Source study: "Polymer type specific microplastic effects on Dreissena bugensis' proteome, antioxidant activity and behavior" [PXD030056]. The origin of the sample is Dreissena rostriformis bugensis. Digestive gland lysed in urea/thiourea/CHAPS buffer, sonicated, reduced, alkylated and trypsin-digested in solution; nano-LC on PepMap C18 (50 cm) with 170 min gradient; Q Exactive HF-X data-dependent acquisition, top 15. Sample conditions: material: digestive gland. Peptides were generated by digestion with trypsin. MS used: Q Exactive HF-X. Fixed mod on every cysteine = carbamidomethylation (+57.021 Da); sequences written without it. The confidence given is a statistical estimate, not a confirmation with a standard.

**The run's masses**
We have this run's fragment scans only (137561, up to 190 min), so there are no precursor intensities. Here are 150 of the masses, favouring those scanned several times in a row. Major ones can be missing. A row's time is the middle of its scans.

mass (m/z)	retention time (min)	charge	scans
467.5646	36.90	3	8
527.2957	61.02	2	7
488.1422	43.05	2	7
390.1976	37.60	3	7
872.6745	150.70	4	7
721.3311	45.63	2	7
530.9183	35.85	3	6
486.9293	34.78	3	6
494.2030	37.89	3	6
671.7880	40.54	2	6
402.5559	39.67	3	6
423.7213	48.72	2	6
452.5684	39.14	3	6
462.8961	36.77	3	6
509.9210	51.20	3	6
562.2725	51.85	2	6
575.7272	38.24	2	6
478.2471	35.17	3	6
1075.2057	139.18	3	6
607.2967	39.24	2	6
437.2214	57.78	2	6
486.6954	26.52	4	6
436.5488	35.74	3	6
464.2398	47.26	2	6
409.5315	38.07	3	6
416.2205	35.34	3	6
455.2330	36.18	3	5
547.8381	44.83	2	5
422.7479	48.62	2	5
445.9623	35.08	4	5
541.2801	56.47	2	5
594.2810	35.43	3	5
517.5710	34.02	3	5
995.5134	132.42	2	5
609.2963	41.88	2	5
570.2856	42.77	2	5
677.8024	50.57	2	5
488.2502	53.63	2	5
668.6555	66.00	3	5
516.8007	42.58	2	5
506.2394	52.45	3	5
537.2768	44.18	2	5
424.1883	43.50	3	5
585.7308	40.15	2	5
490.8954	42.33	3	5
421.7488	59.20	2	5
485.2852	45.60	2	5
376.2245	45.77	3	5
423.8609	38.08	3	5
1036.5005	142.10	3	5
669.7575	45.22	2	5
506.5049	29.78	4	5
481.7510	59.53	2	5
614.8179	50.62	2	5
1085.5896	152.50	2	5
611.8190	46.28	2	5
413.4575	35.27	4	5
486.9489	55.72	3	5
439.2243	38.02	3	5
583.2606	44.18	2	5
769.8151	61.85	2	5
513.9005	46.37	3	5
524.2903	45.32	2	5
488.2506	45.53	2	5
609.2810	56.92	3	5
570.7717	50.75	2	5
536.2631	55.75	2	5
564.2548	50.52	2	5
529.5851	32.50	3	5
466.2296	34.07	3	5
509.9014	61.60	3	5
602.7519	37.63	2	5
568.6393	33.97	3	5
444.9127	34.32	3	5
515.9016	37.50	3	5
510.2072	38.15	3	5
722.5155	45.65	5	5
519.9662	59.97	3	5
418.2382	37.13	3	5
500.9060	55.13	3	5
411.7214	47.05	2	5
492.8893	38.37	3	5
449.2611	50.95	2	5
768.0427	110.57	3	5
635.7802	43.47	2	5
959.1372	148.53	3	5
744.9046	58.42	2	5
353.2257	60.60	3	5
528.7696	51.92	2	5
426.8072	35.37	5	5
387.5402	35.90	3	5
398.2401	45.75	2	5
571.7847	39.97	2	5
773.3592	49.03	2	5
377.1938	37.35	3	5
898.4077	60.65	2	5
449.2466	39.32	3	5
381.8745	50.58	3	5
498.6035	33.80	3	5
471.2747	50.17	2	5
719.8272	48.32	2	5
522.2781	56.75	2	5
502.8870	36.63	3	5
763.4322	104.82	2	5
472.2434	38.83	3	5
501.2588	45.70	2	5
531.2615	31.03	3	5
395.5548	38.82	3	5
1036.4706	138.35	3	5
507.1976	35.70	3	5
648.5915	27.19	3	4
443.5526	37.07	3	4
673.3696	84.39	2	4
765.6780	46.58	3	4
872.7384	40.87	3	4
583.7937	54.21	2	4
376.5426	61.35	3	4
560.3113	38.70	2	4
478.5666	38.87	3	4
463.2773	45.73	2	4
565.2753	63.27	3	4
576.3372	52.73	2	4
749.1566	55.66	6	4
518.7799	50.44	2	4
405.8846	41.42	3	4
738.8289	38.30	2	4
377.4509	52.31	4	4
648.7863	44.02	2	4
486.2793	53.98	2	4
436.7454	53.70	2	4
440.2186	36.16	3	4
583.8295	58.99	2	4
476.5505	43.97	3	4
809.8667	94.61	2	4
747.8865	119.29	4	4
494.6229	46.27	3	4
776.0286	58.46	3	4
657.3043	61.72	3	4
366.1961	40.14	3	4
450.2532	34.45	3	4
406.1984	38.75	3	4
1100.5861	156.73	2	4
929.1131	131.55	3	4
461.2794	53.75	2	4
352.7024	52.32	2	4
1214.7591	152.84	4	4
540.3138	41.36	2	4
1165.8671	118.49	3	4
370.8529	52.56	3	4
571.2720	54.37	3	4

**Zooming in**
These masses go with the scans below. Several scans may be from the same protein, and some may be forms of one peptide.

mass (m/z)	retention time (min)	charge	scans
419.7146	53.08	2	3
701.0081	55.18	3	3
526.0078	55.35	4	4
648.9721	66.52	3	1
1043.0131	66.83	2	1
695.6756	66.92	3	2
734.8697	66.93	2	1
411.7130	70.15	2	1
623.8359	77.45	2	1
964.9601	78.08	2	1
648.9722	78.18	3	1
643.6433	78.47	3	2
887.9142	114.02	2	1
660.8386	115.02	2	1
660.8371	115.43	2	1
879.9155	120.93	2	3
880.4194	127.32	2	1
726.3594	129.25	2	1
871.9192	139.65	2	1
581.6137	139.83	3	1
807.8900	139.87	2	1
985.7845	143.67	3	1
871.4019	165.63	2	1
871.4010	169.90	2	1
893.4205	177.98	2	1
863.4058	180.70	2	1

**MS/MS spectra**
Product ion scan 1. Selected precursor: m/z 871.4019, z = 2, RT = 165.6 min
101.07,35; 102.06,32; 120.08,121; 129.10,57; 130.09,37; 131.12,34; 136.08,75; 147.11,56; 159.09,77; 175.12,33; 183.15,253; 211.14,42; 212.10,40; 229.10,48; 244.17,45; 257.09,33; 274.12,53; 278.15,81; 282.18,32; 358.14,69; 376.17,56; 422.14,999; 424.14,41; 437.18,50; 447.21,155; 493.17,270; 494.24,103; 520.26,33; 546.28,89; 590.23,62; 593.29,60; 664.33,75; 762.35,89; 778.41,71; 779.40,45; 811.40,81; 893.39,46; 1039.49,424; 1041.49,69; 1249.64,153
Peaks accounted for: immonium Q 101.07, immonium F 120.08, y1-H2O 129.10, y1-NH3 130.09, immonium Y 136.08, y1 147.11, int. PL-CO 183.15, int. PL 211.14, int. PM 229.10, b2-H2O 257.09, y2 278.15, int. APL 282.18, b3-CH4SO 358.14, int. PMF 376.17, b3 422.14, int. PMFA 447.21, b4 493.17, y9++ 520.26, int. PMFAV 546.28, b5 590.23, y5 593.29, y6 664.33, y7 811.40, y9 1039.49, y11 1249.64
Proposed sequence: [-17.0265]-QYM[+15.9949]APLPMFAVTDMK
Probability correct: 99%
Source protein: alpha-mannosidase (DPMN_035724, A0A9D4M9P2, Dreissena polymorpha)

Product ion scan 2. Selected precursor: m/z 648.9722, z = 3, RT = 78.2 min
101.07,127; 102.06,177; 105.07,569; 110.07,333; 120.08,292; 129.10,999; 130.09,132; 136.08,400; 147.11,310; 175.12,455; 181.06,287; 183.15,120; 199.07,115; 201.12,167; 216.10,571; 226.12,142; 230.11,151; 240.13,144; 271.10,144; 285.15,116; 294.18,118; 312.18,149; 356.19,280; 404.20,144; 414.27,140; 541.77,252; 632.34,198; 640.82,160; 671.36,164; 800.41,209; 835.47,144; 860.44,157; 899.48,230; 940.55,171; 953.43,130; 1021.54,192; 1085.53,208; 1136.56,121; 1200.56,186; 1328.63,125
Peaks accounted for: immonium Q 101.07, immonium E 102.06, immonium H 110.07, y1 175.12, b2-NH3 199.07, b2 216.10, y2 312.18, y5 671.36, y6 800.41, y7-CH4SO 835.47, y7 899.48, y9-CH4SO 1021.54, y9 1085.53, y10 1200.56, y11 1328.63
Proposed sequence: SQGGSSIQDGEVELM[+15.9949]VHR
Probability correct: 99%
Source protein: alpha-mannosidase (DPMN_035724, A0A9D4M9P2, Dreissena polymorpha)

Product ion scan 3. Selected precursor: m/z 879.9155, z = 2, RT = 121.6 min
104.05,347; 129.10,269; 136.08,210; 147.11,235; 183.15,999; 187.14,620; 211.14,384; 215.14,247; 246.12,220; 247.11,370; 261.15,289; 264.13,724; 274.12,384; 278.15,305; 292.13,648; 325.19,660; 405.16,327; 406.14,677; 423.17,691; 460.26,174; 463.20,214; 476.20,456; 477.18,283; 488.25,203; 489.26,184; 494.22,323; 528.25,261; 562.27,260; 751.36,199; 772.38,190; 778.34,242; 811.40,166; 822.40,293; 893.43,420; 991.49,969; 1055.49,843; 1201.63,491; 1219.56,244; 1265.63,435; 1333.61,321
Relative to scan 1, the neutral mass is about 17.03 Da heavier. The peaks in common include scan 1's y1, y2 and y7.
Peaks accounted for: immonium M 104.05, y1-H2O 129.10, immonium Y 136.08, y1 147.11, int. PL-CO 183.15, int. PL 211.14, a2 264.13, b2-H2O 274.12, y2 278.15, b2 292.13, b3-H2O 405.16, b3-NH3 406.14, b3 423.17, int. YMAP 463.20, b4-H2O 476.20, b4-NH3 477.18, y9++ 528.25, int. PM[+15.9949]FAV 562.27, y7 811.40, y9-CH4SO 991.49, y9 1055.49, y11-CH4SO 1201.63
Proposed sequence: QYMAPLPM[+15.9949]FAVTDMK
Probability correct: 99%
Source protein: alpha-mannosidase (DPMN_035724, A0A9D4M9P2, Dreissena polymorpha)

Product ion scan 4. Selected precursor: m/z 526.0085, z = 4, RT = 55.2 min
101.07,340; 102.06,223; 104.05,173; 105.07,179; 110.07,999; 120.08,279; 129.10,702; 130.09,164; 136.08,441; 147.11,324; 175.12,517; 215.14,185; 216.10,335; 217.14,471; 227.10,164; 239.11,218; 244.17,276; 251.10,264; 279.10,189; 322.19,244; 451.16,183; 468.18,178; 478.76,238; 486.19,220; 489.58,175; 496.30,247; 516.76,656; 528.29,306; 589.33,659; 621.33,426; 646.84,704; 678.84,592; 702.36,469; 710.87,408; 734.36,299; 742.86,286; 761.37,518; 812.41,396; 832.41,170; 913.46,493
Peaks accounted for: immonium Q 101.07, immonium E 102.06, immonium M 104.05, immonium H 110.07, y1 175.12, b2 216.10, y7++ 478.76, b6-H2O 486.19, y8-CH4SO++ 496.30, y8++ 528.29, y10-CH4SO++ 589.33, y10++ 621.33, y11-CH4SO++ 646.84, y11++ 678.84, y12-CH4SO++ 710.87, y12-NH3++ 734.36, y12++ 742.86
Proposed sequence: SQGGSSIQDGEVELM[+15.9949]VHRR
Probability correct: 90%
Source protein: alpha-mannosidase (DPMN_035724, A0A9D4M9P2, Dreissena polymorpha)

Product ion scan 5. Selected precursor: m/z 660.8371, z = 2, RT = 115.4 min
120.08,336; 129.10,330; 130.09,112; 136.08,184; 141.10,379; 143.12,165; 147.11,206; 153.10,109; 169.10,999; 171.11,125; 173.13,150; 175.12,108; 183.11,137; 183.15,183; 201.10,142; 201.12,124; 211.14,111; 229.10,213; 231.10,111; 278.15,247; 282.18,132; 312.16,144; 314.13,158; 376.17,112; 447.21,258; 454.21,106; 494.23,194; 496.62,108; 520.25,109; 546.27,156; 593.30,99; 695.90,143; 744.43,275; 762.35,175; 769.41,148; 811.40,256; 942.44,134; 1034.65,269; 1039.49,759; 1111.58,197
Against scan 3, the neutral mass is about 438.16 Da lighter. Shared peaks include that scan's y1, y2 and y7.
Peaks accounted for: immonium F 120.08, y1-H2O 129.10, y1-NH3 130.09, a2 141.10, int. AV-CO 143.12, y1 147.11, b2 169.10, int. AV 171.11, int. VT-CO 173.13, int. VT-H2O 183.11, int. PL-CO 183.15, int. PM-CO 201.10, int. VT 201.12, int. PL 211.14, int. PM 229.10, y2 278.15, b3 282.18, int. PMF 376.17, int. PMFA 447.21, y4 494.23, y9++ 520.25, int. PMFAV 546.27, y5 593.30, y7 811.40, y8 942.44, y9 1039.49
Proposed sequence: APLPMFAVTDMK
Probability correct: 99%
Source protein: alpha-mannosidase (DPMN_035724, A0A9D4M9P2, Dreissena polymorpha)

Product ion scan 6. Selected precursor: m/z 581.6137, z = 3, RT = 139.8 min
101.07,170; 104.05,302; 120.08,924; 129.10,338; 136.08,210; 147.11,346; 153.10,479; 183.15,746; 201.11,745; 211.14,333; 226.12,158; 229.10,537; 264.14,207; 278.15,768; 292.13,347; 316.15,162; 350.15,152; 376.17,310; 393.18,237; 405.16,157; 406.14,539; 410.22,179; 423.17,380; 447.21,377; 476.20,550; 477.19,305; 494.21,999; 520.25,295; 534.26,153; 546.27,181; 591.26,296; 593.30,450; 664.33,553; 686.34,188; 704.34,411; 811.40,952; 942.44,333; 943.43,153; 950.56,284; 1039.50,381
Relative to scan 3, this peptide measures about 16.00 Da lighter. The peaks in common include scan 3's b2, b3, y1, y2 and y7. Moved by the same mass: scan 3's y9 to 1039.50.
Peaks accounted for: a1 101.07, immonium M 104.05, immonium F 120.08, y1-H2O 129.10, immonium Y 136.08, y1 147.11, int. PL-CO 183.15, int. PM-CO 201.11, int. PL 211.14, int. PM 229.10, a2 264.14, y2 278.15, b2 292.13, int. VTD 316.15, int. MFA 350.15, int. PMF 376.17, y3 393.18, b3-H2O 405.16, b3-NH3 406.14, b3 423.17, int. PMFA 447.21, b4-H2O 476.20, int. PMFAV 546.27, b5 591.26, y5 593.30, y6 664.33, b6-H2O 686.34, b6 704.34, y7 811.40, y8 942.44, y9 1039.50
Proposed sequence: QYMAPLPMFAVTDMK
Probability correct: 99%
Source protein: alpha-mannosidase (DPMN_035724, A0A9D4M9P2, Dreissena polymorpha)

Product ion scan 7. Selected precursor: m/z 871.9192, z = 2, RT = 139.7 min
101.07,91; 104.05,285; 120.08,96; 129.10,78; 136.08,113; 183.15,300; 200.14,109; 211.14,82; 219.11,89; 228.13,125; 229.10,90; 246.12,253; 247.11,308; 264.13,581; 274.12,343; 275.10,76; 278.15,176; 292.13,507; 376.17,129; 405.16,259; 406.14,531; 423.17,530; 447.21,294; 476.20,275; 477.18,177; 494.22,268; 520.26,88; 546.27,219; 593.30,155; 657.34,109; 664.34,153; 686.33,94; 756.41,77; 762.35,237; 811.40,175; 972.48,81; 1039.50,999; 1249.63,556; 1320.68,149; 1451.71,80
Same neutral mass as scan 6, at another charge and at about the same time. Recurring here: scan 6's b2, b3, y2, y5, y6, y7 and y9.
Peaks accounted for: a1 101.07, immonium M 104.05, immonium F 120.08, y1-H2O 129.10, immonium Y 136.08, int. PL-CO 183.15, int. PL 211.14, int. FA 219.11, int. PM 229.10, a2 264.13, b2-H2O 274.12, b2-NH3 275.10, y2 278.15, b2 292.13, int. PMF 376.17, b3-H2O 405.16, b3-NH3 406.14, b3 423.17, int. PMFA 447.21, b4-H2O 476.20, b4-NH3 477.18, y4 494.22, y9++ 520.26, int. PMFAV 546.27, y5 593.30, int. PLPMFA 657.34, y6 664.34, b6-H2O 686.33, y7 811.40, y9 1039.50, y12 1320.68, y13 1451.71
Proposed sequence: QYMAPLPMFAVTDMK
Probability correct: 99%
Source protein: alpha-mannosidase (DPMN_035724, A0A9D4M9P2, Dreissena polymorpha)

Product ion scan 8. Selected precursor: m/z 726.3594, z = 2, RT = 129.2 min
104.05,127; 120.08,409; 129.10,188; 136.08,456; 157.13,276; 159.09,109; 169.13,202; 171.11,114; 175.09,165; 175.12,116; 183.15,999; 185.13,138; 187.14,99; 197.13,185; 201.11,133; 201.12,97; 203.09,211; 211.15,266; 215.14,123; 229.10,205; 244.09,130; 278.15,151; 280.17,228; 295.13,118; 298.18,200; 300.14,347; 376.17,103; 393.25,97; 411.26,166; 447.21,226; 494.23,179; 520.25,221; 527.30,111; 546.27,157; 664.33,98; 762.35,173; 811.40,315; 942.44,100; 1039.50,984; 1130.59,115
Relative to scan 5, this peptide measures about 131.04 Da heavier. Shared peaks include scan 5's y2, y4, y7, y8, y9 and y9++. Shifted by that mass: that scan's b2 to 300.14 (b3 here).
Peaks accounted for: immonium M 104.05, immonium F 120.08, y1-H2O 129.10, a2 175.09, b2 203.09, y2 278.15, b3 300.14, int. PMF 376.17, int. PMFA 447.21, y4 494.23, y9++ 520.25, int. PMFAV 546.27, y6 664.33, y7 811.40, y8 942.44, y9 1039.50
Proposed sequence: MAPLPMFAVTDMK
Probability correct: 99%
Source protein: alpha-mannosidase (DPMN_035724, A0A9D4M9P2, Dreissena polymorpha)

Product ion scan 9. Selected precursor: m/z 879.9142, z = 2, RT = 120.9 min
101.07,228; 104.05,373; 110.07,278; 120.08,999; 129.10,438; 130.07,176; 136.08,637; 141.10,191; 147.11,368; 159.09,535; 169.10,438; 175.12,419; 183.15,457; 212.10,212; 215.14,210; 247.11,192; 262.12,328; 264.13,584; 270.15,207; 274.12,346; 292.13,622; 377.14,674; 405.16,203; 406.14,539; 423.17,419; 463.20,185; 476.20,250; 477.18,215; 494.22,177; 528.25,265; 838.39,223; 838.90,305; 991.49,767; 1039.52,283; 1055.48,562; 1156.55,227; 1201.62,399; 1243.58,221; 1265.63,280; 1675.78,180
Same precursor as scan 3. Shared peaks include that scan's b2, b3, y1, y9 and y9++.
Peaks accounted for: a1 101.07, immonium M 104.05, immonium F 120.08, y1-H2O 129.10, immonium Y 136.08, int. AP-CO 141.10, y1 147.11, int. AP 169.10, a2 264.13, b2-H2O 274.12, b2 292.13, b3-H2O 405.16, b3-NH3 406.14, b3 423.17, b4-H2O 476.20, b4-NH3 477.18, y9++ 528.25, y9-CH4SO 991.49, y9 1055.48, y11-CH4SO 1201.62
Proposed sequence: QYMAPLPM[+15.9949]FAVTDMK
Probability correct: 60%
Not ruled out: QYMAPLPMFAVTDM[+15.9949]K - 30%
Same sequence; the site is what is uncertain.
Source protein: alpha-mannosidase (DPMN_035724, A0A9D4M9P2, Dreissena polymorpha)

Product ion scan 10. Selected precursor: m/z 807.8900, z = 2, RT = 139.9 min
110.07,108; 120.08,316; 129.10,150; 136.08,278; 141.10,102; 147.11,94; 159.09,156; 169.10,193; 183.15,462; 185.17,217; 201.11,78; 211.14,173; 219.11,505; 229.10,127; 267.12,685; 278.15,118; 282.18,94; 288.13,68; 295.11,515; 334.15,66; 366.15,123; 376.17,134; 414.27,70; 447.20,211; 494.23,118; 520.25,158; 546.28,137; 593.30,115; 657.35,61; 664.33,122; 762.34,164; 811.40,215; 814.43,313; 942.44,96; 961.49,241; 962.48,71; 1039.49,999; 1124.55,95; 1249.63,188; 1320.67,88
Relative to scan 6, the neutral mass is about 128.05 Da lighter. Shared peaks include that scan's y1, y2, y5, y6, y7, y8 and y9. Shifted by that mass: that scan's b3 to 295.11 (b2 here).
Peaks accounted for: immonium F 120.08, y1-H2O 129.10, immonium Y 136.08, int. AP-CO 141.10, y1 147.11, int. AP 169.10, int. PL-CO 183.15, int. PM-CO 201.11, int. PL 211.14, int. FA 219.11, int. PM 229.10, a2 267.12, y2 278.15, int. APL 282.18, b2 295.11, b3 366.15, int. PMF 376.17, int. PMFA 447.20, y4 494.23, y9++ 520.25, int. PMFAV 546.28, y5 593.30, int. PLPMFA 657.35, y6 664.33, y7 811.40, y8 942.44, y9 1039.49, y11 1249.63, y12 1320.67
Proposed sequence: YMAPLPMFAVTDMK
Probability correct: 99%
Source protein: alpha-mannosidase (DPMN_035724, A0A9D4M9P2, Dreissena polymorpha)

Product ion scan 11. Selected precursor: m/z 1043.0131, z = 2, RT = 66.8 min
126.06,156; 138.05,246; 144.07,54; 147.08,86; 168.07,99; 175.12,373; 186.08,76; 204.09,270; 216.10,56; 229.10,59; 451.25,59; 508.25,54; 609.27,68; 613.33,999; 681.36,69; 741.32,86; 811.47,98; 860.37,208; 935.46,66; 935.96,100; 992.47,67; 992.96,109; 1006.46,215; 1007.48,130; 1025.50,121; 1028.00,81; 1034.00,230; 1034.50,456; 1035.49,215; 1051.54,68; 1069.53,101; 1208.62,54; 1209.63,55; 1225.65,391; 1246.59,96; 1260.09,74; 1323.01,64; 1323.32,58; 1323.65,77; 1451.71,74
Relative to scan 4, the neutral mass is about 15.99 Da lighter. Shared peaks include scan 4's b2 and y1. Moved by the same mass, divided by the ion's charge: that scan's y10++ to 613.33.
Peaks accounted for: y1 175.12, b2 216.10, y3-NH3 451.25, y10++ 613.33, y5-NH3 681.36, y6 811.47, b9 860.37, y17++ 935.46, y17++ 13C 935.96, parent-H2O++ 1034.00, parent-NH3++ 1034.50, y10-NH3 1208.62, y10-NH3 13C 1209.63, y10 1225.65, y11-NH3 1323.65, y12-NH3 1451.71
Proposed sequence: SQGGSSIQDGEVELMVHRR
Probability correct: 60%
Source protein: alpha-mannosidase (DPMN_035724, A0A9D4M9P2, Dreissena polymorpha), if the peptide is right

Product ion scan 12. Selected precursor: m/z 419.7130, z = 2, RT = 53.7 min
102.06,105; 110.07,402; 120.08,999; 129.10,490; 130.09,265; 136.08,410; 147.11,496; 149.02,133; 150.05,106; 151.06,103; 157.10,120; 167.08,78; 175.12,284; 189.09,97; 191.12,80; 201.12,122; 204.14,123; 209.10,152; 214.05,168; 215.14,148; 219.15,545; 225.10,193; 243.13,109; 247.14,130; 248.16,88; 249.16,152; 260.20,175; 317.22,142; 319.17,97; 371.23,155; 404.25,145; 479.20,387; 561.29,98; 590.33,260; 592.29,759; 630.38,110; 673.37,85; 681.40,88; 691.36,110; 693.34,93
Peaks accounted for: y1-H2O 129.10, y1-NH3 130.09, y1 147.11, y2 260.20, y3 317.22, y4 404.25, y5 590.33, y6-CH4SO 673.37
Proposed sequence: TM[+15.9949]WSGLK
Probability correct: 90%
Source protein: alpha-mannosidase (DPMN_035724, A0A9D4M9P2, Dreissena polymorpha)

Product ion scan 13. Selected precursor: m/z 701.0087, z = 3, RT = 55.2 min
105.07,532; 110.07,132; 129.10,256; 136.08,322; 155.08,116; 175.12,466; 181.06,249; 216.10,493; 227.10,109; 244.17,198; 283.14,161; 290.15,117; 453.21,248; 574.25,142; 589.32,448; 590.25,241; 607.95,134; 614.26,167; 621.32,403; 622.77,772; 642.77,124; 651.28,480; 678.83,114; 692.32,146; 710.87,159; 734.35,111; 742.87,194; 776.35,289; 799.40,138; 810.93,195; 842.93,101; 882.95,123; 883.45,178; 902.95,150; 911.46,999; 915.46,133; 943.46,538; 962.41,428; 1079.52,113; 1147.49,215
Same neutral mass as scan 4, in a different charge state and at about the same time. Recurring here: that scan's b2, y1, y10++, y11++ and y12++.
Peaks accounted for: immonium H 110.07, y1 175.12, b2 216.10, y10-CH4SO++ 589.32, y10++ 621.32, y11++ 678.83, y12-CH4SO++ 710.87, y12-NH3++ 734.35, y12++ 742.87, y14-CH4SO++ 810.93, y14++ 842.93, y17-CH4SO++ 911.46, y17++ 943.46
Proposed sequence: SQGGSSIQDGEVELM[+15.9949]VHRR
Probability correct: 90%
Source protein: alpha-mannosidase (DPMN_035724, A0A9D4M9P2, Dreissena polymorpha)
Probable second peptide in the scan: VGPGQGEWHYDR, 2+, precursor 700.82. Ions: y2 290.15, y3 453.21, y5 776.35, y7 962.41, y9 1147.49

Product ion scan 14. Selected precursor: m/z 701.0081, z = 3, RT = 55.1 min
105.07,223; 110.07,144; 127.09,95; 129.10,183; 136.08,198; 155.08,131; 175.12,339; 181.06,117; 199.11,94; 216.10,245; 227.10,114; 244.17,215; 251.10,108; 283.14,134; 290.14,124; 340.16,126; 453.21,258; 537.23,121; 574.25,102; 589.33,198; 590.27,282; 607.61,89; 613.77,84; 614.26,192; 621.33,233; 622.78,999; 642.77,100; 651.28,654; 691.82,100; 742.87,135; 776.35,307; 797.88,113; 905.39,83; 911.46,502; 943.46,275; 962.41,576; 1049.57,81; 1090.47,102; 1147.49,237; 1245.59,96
Same precursor as scan 13 and at about the same time. Recurring here: scan 13's b2, y1, y10++, y12++ and y17++.
Peaks accounted for: immonium H 110.07, y1 175.12, b2 216.10, y10-CH4SO++ 589.33, y10++ 621.33, y12++ 742.87, y17-CH4SO++ 911.46, y17++ 943.46
Proposed sequence: SQGGSSIQDGEVELM[+15.9949]VHRR
Probability correct: 60%
Source protein: alpha-mannosidase (DPMN_035724, A0A9D4M9P2, Dreissena polymorpha), if the peptide is right
Probable second peptide in the scan: VGPGQGEWHYDR, 2+, precursor 700.82. Ions: y2 290.14, y3 453.21, y4 590.27, y5 776.35, y6 905.39, y7 962.41, y8 1090.47, y9 1147.49

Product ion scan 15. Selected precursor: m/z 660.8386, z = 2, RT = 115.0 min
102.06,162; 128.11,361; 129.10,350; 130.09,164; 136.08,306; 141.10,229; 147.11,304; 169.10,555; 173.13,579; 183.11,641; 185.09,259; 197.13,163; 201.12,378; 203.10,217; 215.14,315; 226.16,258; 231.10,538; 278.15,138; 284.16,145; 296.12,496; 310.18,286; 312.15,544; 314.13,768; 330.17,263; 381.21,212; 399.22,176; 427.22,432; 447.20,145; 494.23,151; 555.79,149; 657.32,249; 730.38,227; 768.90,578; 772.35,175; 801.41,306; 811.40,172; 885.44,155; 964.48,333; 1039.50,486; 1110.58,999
The same precursor as scan 5 and at about the same time. Shared peaks include scan 5's b2, y1, y2, y4, y7 and y9.
Peaks accounted for: y1-H2O 129.10, y1-NH3 130.09, a2 141.10, y1 147.11, b2 169.10, y2 278.15, y4 494.23, y7 811.40, y9 1039.50
Proposed sequence: APLPMFAVTDMK
Probability correct: 99%
Source protein: alpha-mannosidase (DPMN_035724, A0A9D4M9P2, Dreissena polymorpha)

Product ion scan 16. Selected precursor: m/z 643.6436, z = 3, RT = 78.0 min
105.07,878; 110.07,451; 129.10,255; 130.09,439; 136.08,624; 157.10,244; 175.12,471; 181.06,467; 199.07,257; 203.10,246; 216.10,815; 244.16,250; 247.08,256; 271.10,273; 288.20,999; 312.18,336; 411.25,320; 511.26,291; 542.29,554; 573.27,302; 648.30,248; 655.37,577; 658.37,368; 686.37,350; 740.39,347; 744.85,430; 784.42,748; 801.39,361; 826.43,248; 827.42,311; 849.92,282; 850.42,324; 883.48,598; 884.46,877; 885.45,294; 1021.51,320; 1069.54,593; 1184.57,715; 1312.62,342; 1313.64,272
Against scan 2, the neutral mass is about 15.99 Da lighter. Shared peaks include that scan's b2, y1 and y2. Moved by the same mass: scan 2's y5 to 655.37, y6 to 784.42, y7 to 883.48, y9 to 1069.54, y10 to 1184.57.
Peaks accounted for: immonium H 110.07, y1 175.12, b2-NH3 199.07, b2 216.10, y2 312.18, y3 411.25, y4 542.29, y11-NH3++ 648.30, y5 655.37, y6 784.42, y7 883.48, y9 1069.54, y10 1184.57, y11 1312.62
Proposed sequence: SQGGSSIQDGEVELMVHR
Probability correct: 99%
Source protein: alpha-mannosidase (DPMN_035724, A0A9D4M9P2, Dreissena polymorpha)

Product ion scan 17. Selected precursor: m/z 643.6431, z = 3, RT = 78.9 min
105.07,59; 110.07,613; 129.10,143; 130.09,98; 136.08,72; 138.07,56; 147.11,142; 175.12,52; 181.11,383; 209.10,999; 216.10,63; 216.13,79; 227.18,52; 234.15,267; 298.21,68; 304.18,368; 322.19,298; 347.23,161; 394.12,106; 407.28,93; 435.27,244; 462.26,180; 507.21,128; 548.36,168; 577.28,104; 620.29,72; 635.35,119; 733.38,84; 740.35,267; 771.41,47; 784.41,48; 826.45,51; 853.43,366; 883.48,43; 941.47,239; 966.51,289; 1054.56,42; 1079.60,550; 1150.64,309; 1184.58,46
The same precursor as scan 16. Shared peaks include scan 16's b2, y1, y6, y7 and y10.
Peaks accounted for: immonium H 110.07, y1 175.12, b2 216.10, y6 784.41, y7 883.48, y10 1184.58
Proposed sequence: SQGGSSIQDGEVELMVHR
Probability correct: 90%
Source protein: alpha-mannosidase (DPMN_035724, A0A9D4M9P2, Dreissena polymorpha)
Probable second peptide in the scan: HALIIYDDLSK, 2+, precursor 644.35. Ions: y1 147.11, b2 209.10, y2 234.15, b3 322.19, y3 347.23, b4 435.27, y4 462.26, b5 548.36, y5 577.28, y6 740.35, b7 826.45, y7 853.43, b8 941.47, y8 966.51, b9 1054.56, y9 1079.60, y10 1150.64

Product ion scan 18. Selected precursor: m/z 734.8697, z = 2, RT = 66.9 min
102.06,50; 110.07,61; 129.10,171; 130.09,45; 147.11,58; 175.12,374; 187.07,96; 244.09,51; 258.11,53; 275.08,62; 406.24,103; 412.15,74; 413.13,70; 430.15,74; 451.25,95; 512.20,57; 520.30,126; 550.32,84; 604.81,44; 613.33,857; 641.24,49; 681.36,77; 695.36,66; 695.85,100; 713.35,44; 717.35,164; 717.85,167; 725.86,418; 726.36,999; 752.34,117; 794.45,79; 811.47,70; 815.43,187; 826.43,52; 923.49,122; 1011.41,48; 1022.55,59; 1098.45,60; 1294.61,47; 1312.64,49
Peaks accounted for: immonium E 102.06, immonium H 110.07, y1 175.12, int. GE 187.07, b2 244.09, y6++ 406.24, b4-H2O 412.15, b4-NH3 413.13, b4 430.15, y3-NH3 451.25, b5-NH3 512.20, y8++ 520.30, y4-NH3 550.32, y10-NH3++ 604.81, y10++ 613.33, b6-NH3 641.24, y5-NH3 681.36, parent-H2O++ 725.86, parent-NH3++ 726.36, y6-NH3 794.45, y6 811.47, y7-NH3 923.49, y8-NH3 1022.55, b11 1294.61
Proposed sequence: QDGEVELMVHRR
Probability correct: 80%
Source protein: alpha-mannosidase (DPMN_035724, A0A9D4M9P2, Dreissena polymorpha), if the peptide is right

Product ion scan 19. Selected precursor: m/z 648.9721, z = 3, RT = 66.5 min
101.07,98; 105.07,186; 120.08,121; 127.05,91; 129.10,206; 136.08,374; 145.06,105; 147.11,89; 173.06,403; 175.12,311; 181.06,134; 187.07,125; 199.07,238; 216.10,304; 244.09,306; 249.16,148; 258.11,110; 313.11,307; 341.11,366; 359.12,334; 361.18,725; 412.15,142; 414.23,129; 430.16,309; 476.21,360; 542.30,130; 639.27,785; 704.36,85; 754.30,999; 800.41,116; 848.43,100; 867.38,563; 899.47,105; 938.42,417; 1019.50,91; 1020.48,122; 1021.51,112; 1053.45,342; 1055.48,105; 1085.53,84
The same precursor as scan 2, but 12 min earlier. The peaks in common include that scan's b2, y1, y6, y7 and y9.
Peaks accounted for: immonium Q 101.07, y1 175.12, b2-NH3 199.07, b2 216.10, b4-NH3 313.11, y6 800.41, y7 899.47, y9 1085.53
Proposed sequence: SQGGSSIQDGEVELM[+15.9949]VHR
Probability correct: 90%
Source protein: alpha-mannosidase (DPMN_035724, A0A9D4M9P2, Dreissena polymorpha)

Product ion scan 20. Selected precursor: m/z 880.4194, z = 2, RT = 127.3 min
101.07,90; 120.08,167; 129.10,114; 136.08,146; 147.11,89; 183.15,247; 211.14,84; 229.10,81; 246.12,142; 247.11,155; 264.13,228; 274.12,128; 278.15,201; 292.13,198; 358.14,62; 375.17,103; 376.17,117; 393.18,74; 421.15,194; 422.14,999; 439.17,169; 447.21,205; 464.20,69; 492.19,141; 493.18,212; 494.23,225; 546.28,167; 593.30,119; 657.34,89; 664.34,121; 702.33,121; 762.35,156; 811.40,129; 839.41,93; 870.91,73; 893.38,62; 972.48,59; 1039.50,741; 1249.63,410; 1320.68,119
Peaks accounted for: a1 101.07, immonium F 120.08, y1-H2O 129.10, immonium Y 136.08, y1 147.11, int. PL-CO 183.15, int. PL 211.14, int. PM 229.10, a2 264.13, b2-H2O 274.12, y2 278.15, b2 292.13, y3-H2O 375.17, int. PMF 376.17, y3 393.18, b3-H2O 421.15, b3-NH3 422.14, b3 439.17, int. PMFA 447.21, b4-H2O 492.19, b4-NH3 493.18, y4 494.23, int. PMFAV 546.28, y5 593.30, int. PLPMFA 657.34, y6 664.34, b6-H2O 702.33, y7 811.40, parent-H2O++ 870.91, y9 1039.50, y11 1249.63, y12 1320.68
Proposed sequence: QYM[+15.9949]APLPMFAVTDMK as its M+1 isotope
Probability correct: 99%
Source protein: alpha-mannosidase (DPMN_035724, A0A9D4M9P2, Dreissena polymorpha)

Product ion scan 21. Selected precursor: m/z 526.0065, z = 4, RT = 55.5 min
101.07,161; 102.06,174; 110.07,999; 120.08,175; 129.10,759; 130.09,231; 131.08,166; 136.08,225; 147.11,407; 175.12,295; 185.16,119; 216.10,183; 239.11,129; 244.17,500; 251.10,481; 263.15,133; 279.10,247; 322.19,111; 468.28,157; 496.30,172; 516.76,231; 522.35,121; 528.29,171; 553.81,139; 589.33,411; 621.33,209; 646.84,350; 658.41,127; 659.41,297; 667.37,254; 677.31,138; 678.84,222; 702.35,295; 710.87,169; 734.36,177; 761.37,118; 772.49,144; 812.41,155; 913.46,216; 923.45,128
Same neutral mass as scan 13, at another charge and at about the same time. Shared peaks include scan 13's b2, y1, y10++ and y11++.
Peaks accounted for: immonium Q 101.07, immonium E 102.06, immonium H 110.07, y1 175.12, b2 216.10, y3 468.28, y8-CH4SO++ 496.30, y8++ 528.29, y10-CH4SO++ 589.33, y10++ 621.33, y11-CH4SO++ 646.84, y11++ 678.84, y12-NH3++ 734.36
Proposed sequence: SQGGSSIQDGEVELM[+15.9949]VHRR
Probability correct: 90%
Source protein: alpha-mannosidase (DPMN_035724, A0A9D4M9P2, Dreissena polymorpha)

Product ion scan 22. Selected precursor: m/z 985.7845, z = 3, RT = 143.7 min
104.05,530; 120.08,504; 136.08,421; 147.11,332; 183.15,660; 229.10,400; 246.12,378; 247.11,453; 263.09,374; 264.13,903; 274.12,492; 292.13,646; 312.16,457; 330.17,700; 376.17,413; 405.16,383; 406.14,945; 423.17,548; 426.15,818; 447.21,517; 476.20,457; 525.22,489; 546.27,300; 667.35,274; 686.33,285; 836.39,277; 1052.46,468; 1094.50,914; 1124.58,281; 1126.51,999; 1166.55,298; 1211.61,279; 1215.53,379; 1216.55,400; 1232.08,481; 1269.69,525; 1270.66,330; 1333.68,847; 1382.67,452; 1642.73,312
Peaks accounted for: -
Proposed sequence: unassigned

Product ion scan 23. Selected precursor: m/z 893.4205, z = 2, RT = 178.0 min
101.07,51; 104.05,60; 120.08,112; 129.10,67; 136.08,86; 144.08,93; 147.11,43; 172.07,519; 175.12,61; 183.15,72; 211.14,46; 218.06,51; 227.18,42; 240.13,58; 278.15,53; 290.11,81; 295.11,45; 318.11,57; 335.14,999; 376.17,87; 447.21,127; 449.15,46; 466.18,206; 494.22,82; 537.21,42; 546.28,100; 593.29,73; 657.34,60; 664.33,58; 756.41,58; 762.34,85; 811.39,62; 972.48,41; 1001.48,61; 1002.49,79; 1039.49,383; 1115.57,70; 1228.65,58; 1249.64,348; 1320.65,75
Compared with scan 7, this peptide measures about 43.00 Da heavier. Shared peaks include that scan's y2, y4, y5, y6, y7, y9 and y12. Shifted by that mass: scan 7's b2 to 335.14, b3 to 466.18.
Peaks accounted for: immonium Q 101.07, immonium M 104.05, immonium F 120.08, y1-H2O 129.10, immonium Y 136.08, a1 144.08, y1 147.11, b1 172.07, int. PL-CO 183.15, int. PL 211.14, y2 278.15, int. YM 295.11, b2-NH3 318.11, b2 335.14, int. PMF 376.17, int. PMFA 447.21, b3-NH3 449.15, b3 466.18, y4 494.22, b4 537.21, int. PMFAV 546.28, y5 593.29, int. PLPMFA 657.34, y6 664.33, y7 811.39, y9 1039.49, y11 1249.64, y12 1320.65
Proposed sequence: [+43.0058]-QYMAPLPMFAVTDMK
Probability correct: 90%
Source protein: alpha-mannosidase (DPMN_035724, A0A9D4M9P2, Dreissena polymorpha)

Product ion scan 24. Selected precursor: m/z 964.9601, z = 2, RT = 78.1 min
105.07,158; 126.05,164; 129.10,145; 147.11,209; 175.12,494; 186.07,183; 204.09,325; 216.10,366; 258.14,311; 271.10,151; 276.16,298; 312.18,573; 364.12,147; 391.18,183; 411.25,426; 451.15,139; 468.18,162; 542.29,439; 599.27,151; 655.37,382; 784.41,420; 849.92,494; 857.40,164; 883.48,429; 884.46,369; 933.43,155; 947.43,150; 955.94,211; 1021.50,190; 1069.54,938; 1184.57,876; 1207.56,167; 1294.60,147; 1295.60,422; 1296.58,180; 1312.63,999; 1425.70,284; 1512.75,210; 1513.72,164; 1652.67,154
The same neutral mass as scan 17, in a different charge state. Recurring here: scan 17's b2, y1, y6, y7 and y10.
Peaks accounted for: y1 175.12, b2 216.10, y2 312.18, y3 411.25, y4 542.29, y5 655.37, y6 784.41, y7 883.48, y9 1069.54, y10 1184.57, y11-NH3 1295.60, y11 1312.63, y13 1512.75
Proposed sequence: SQGGSSIQDGEVELMVHR
Probability correct: 99%
Source protein: alpha-mannosidase (DPMN_035724, A0A9D4M9P2, Dreissena polymorpha)

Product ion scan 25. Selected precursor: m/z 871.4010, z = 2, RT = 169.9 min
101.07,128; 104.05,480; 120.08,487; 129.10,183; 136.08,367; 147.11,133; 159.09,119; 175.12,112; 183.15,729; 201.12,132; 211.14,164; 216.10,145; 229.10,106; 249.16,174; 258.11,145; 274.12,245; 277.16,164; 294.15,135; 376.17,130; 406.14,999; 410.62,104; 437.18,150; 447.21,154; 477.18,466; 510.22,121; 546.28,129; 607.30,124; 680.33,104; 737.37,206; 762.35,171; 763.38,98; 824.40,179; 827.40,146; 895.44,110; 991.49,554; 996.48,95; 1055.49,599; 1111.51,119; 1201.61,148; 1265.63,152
Relative to scan 3, this peptide measures about 17.03 Da lighter. Recurring here: that scan's y1 and y9. Shifted by that mass: scan 3's b3 to 406.14.
Peaks accounted for: immonium Q 101.07, immonium M 104.05, immonium F 120.08, y1-H2O 129.10, immonium Y 136.08, y1 147.11, int. PL-CO 183.15, int. VT 201.12, int. PL 211.14, int. PM 229.10, y2 294.15, int. PMF 376.17, b3 406.14, int. PMFA 447.21, b4 477.18, y4 510.22, y6 680.33, y7 827.40, y9-CH4SO 991.49, y9 1055.49, y11 1265.63
Proposed sequence: [-17.0265]-QYMAPLPMFAVTDM[+15.9949]K
Probability correct: 99%
Source protein: alpha-mannosidase (DPMN_035724, A0A9D4M9P2, Dreissena polymorpha)

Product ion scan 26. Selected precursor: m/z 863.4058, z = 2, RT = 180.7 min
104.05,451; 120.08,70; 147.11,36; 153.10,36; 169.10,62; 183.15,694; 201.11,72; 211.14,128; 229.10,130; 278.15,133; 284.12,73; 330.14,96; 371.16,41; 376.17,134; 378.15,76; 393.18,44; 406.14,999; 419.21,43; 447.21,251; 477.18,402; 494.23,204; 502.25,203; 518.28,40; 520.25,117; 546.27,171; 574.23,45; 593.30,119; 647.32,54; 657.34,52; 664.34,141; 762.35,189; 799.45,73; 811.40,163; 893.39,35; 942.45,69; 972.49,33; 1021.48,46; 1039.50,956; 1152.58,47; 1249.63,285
Against scan 25, the neutral mass is about 15.99 Da lighter. Shared peaks include scan 25's b3, b4 and y1. Moved by the same mass: scan 25's y2 to 278.15, y4 to 494.23, y6 to 664.34, y7 to 811.40, y9 to 1039.50.
Peaks accounted for: immonium M 104.05, immonium F 120.08, y1 147.11, int. AP 169.10, int. PL-CO 183.15, int. PM-CO 201.11, int. PL 211.14, int. PM 229.10, y2 278.15, int. PMF 376.17, a3 378.15, y3 393.18, b3 406.14, int. PMFA 447.21, b4 477.18, y4 494.23, y9++ 520.25, int. PMFAV 546.27, b5 574.23, y5 593.30, int. PMFAVT 647.32, int. PLPMFA 657.34, y6 664.34, y7 811.40, y8 942.45, y9-H2O 1021.48, y9 1039.50, y10 1152.58, y11 1249.63
Proposed sequence: [-17.0265]-QYMAPLPMFAVTDMK
Probability correct: 99%
Source protein: alpha-mannosidase (DPMN_035724, A0A9D4M9P2, Dreissena polymorpha)

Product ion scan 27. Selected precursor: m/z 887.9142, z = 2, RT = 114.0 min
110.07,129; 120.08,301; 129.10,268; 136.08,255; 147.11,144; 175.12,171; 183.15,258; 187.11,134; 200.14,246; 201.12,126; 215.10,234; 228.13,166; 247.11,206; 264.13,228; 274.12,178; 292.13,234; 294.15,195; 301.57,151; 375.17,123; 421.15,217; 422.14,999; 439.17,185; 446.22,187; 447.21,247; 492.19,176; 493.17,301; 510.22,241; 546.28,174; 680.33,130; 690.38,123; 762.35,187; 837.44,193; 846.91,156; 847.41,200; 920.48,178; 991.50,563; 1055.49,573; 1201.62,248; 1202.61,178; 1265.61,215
Against scan 3, the neutral mass is about 16.00 Da heavier. Shared peaks include that scan's b2, y1 and y9. Moved by the same mass: that scan's b3 to 439.17, y2 to 294.15.
Peaks accounted for: immonium F 120.08, y1-H2O 129.10, immonium Y 136.08, y1 147.11, int. VT 201.12, a2 264.13, b2-H2O 274.12, b2 292.13, y2 294.15, b3-CH4SO 375.17, b3-H2O 421.15, b3-NH3 422.14, b3 439.17, y4-CH4SO 446.22, int. PMFA 447.21, b4-H2O 492.19, b4-NH3 493.17, y4 510.22, int. PMFAV 546.28, y6 680.33, y9-CH4SO 991.50, y9 1055.49, y11-CH4SO 1201.62, b11 1265.61
Proposed sequence: QYM[+15.9949]APLPMFAVTDM[+15.9949]K
Probability correct: 99%
Source protein: alpha-mannosidase (DPMN_035724, A0A9D4M9P2, Dreissena polymorpha)

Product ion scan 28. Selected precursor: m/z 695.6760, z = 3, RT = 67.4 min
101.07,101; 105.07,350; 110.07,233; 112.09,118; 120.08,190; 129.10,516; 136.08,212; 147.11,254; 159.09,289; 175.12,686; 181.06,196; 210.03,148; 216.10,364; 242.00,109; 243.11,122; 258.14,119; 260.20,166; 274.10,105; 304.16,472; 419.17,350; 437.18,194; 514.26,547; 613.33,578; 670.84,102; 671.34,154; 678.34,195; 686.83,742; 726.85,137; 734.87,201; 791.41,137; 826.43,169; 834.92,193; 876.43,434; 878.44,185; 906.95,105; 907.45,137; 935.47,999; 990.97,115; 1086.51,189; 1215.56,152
Relative to scan 21, this peptide measures about 15.99 Da lighter. Shared peaks include scan 21's b2 and y1. Moved by the same mass, divided by the ion's charge: scan 21's y10++ to 613.33, y11++ to 670.84.
Peaks accounted for: immonium Q 101.07, immonium H 110.07, immonium R-NH3 112.09, y1 175.12, b2 216.10, int. QGG 243.11, y10++ 613.33, y11++ 670.84, y11++ 13C 671.34, y12++ 734.87, y13++ 791.41, y14++ 834.92, y15++ 878.44, y16++ 906.95, y16++ 13C 907.45, y17++ 935.47, y18-NH3++ 990.97
Proposed sequence: SQGGSSIQDGEVELMVHRR
Probability correct: 99%
Source protein: alpha-mannosidase (DPMN_035724, A0A9D4M9P2, Dreissena polymorpha)
Probable second peptide in the scan: RIEDLGAAMEER, 2+, precursor 695.34. Ions: y2 304.16, b8 826.43, y8 876.43, b10 1086.51, b11 1215.56

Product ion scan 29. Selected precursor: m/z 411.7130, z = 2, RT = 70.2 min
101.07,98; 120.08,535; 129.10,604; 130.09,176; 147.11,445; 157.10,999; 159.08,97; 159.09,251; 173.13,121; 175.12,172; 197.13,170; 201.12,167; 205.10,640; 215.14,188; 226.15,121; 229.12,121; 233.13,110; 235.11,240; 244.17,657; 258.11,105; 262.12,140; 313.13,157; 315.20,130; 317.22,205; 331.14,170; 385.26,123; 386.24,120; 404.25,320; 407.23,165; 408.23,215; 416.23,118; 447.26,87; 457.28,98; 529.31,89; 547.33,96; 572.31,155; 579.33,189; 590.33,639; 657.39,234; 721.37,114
Relative to scan 12, this peptide measures about 16.00 Da lighter. Shared peaks include scan 12's y1, y3, y4 and y5.
Peaks accounted for: y1-H2O 129.10, y1-NH3 130.09, y1 147.11, immonium W 159.09, a2 205.10, int. WSG-H2O 313.13, y3 317.22, int. WSG 331.14, y4-H2O 386.24, y4 404.25, y5 590.33, y6 721.37
Proposed sequence: TMWSGLK
Probability correct: 99%
Source protein: alpha-mannosidase (DPMN_035724, A0A9D4M9P2, Dreissena polymorpha)

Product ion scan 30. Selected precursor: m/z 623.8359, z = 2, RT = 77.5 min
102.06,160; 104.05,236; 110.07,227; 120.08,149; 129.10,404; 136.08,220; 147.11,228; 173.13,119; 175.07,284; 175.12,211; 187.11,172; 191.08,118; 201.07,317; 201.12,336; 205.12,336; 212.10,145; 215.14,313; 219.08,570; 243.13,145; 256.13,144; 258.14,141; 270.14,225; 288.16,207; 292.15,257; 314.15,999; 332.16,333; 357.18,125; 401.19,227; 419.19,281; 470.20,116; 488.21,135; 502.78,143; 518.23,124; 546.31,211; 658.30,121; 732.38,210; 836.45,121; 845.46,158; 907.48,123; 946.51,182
Peaks accounted for: immonium E 102.06, y1-H2O 129.10, immonium Y 136.08, y1 147.11, a2 215.14, b2 243.13, y2-NH3 258.14, y9++ 502.78, y7 836.45, y8 907.48
Proposed sequence: IEPADAYVLQK
Probability correct: 90%
Source protein: N-terminal methionine N(alpha)-acetyltransferase NatE (DPMN_193927, A0A9D4B7H9, Dreissena polymorpha)

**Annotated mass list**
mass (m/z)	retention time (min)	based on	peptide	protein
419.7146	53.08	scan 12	TM[+15.9949]WSGLK	alpha-mannosidase (A0A9D4M9P2)
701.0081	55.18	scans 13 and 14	SQGGSSIQDGEVELM[+15.9949]VHRR	alpha-mannosidase (A0A9D4M9P2)
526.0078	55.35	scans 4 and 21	SQGGSSIQDGEVELM[+15.9949]VHRR	alpha-mannosidase (A0A9D4M9P2)
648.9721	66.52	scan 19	SQGGSSIQDGEVELM[+15.9949]VHR	alpha-mannosidase (A0A9D4M9P2)
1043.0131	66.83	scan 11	SQGGSSIQDGEVELMVHRR (uncertain)	alpha-mannosidase (A0A9D4M9P2), if the peptide is right
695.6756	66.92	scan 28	SQGGSSIQDGEVELMVHRR	alpha-mannosidase (A0A9D4M9P2)
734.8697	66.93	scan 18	QDGEVELMVHRR (uncertain)	alpha-mannosidase (A0A9D4M9P2), if the peptide is right
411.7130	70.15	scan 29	TMWSGLK	alpha-mannosidase (A0A9D4M9P2)
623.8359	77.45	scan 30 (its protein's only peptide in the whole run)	IEPADAYVLQK	N-terminal methionine N(alpha)-acetyltransferase NatE (A0A9D4B7H9) (rests on one peptide)
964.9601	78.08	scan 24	SQGGSSIQDGEVELMVHR	alpha-mannosidase (A0A9D4M9P2)
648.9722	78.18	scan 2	SQGGSSIQDGEVELM[+15.9949]VHR	alpha-mannosidase (A0A9D4M9P2)
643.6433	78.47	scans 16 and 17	SQGGSSIQDGEVELMVHR	alpha-mannosidase (A0A9D4M9P2)
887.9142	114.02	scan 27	QYM[+15.9949]APLPMFAVTDM[+15.9949]K	alpha-mannosidase (A0A9D4M9P2)
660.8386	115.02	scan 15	APLPMFAVTDMK	alpha-mannosidase (A0A9D4M9P2)
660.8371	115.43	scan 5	APLPMFAVTDMK	alpha-mannosidase (A0A9D4M9P2)
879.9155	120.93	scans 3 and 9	QYMAPLPM[+15.9949]FAVTDMK	alpha-mannosidase (A0A9D4M9P2)
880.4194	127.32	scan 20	QYM[+15.9949]APLPMFAVTDMK as its M+1 isotope	alpha-mannosidase (A0A9D4M9P2)
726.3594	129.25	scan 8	MAPLPMFAVTDMK	alpha-mannosidase (A0A9D4M9P2)
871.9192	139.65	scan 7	QYMAPLPMFAVTDMK	alpha-mannosidase (A0A9D4M9P2)
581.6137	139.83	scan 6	QYMAPLPMFAVTDMK	alpha-mannosidase (A0A9D4M9P2)
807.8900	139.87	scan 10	YMAPLPMFAVTDMK	alpha-mannosidase (A0A9D4M9P2)
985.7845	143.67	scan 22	not assigned	-
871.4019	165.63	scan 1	[-17.0265]-QYM[+15.9949]APLPMFAVTDMK	alpha-mannosidase (A0A9D4M9P2)
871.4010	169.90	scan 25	[-17.0265]-QYMAPLPMFAVTDM[+15.9949]K	alpha-mannosidase (A0A9D4M9P2)
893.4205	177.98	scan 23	[+43.0058]-QYMAPLPMFAVTDMK	alpha-mannosidase (A0A9D4M9P2)
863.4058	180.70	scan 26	[-17.0265]-QYMAPLPMFAVTDMK	alpha-mannosidase (A0A9D4M9P2)

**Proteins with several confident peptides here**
- Scans 1, 2, 3, 4, 5, 6, 7, 8, 9, 10, 12, 13, 15, 16, 17, 19, 20, 21, 23, 24, 25, 26, 27, 28 and 29: 7 peptides of alpha-mannosidase (DPMN_035724, A0A9D4M9P2, Dreissena polymorpha). These scans cover residues 1101-1119, 1169-1183 and 1193-1199 of its 1342 residues. Scans 11, 14 and 18 may belong here too.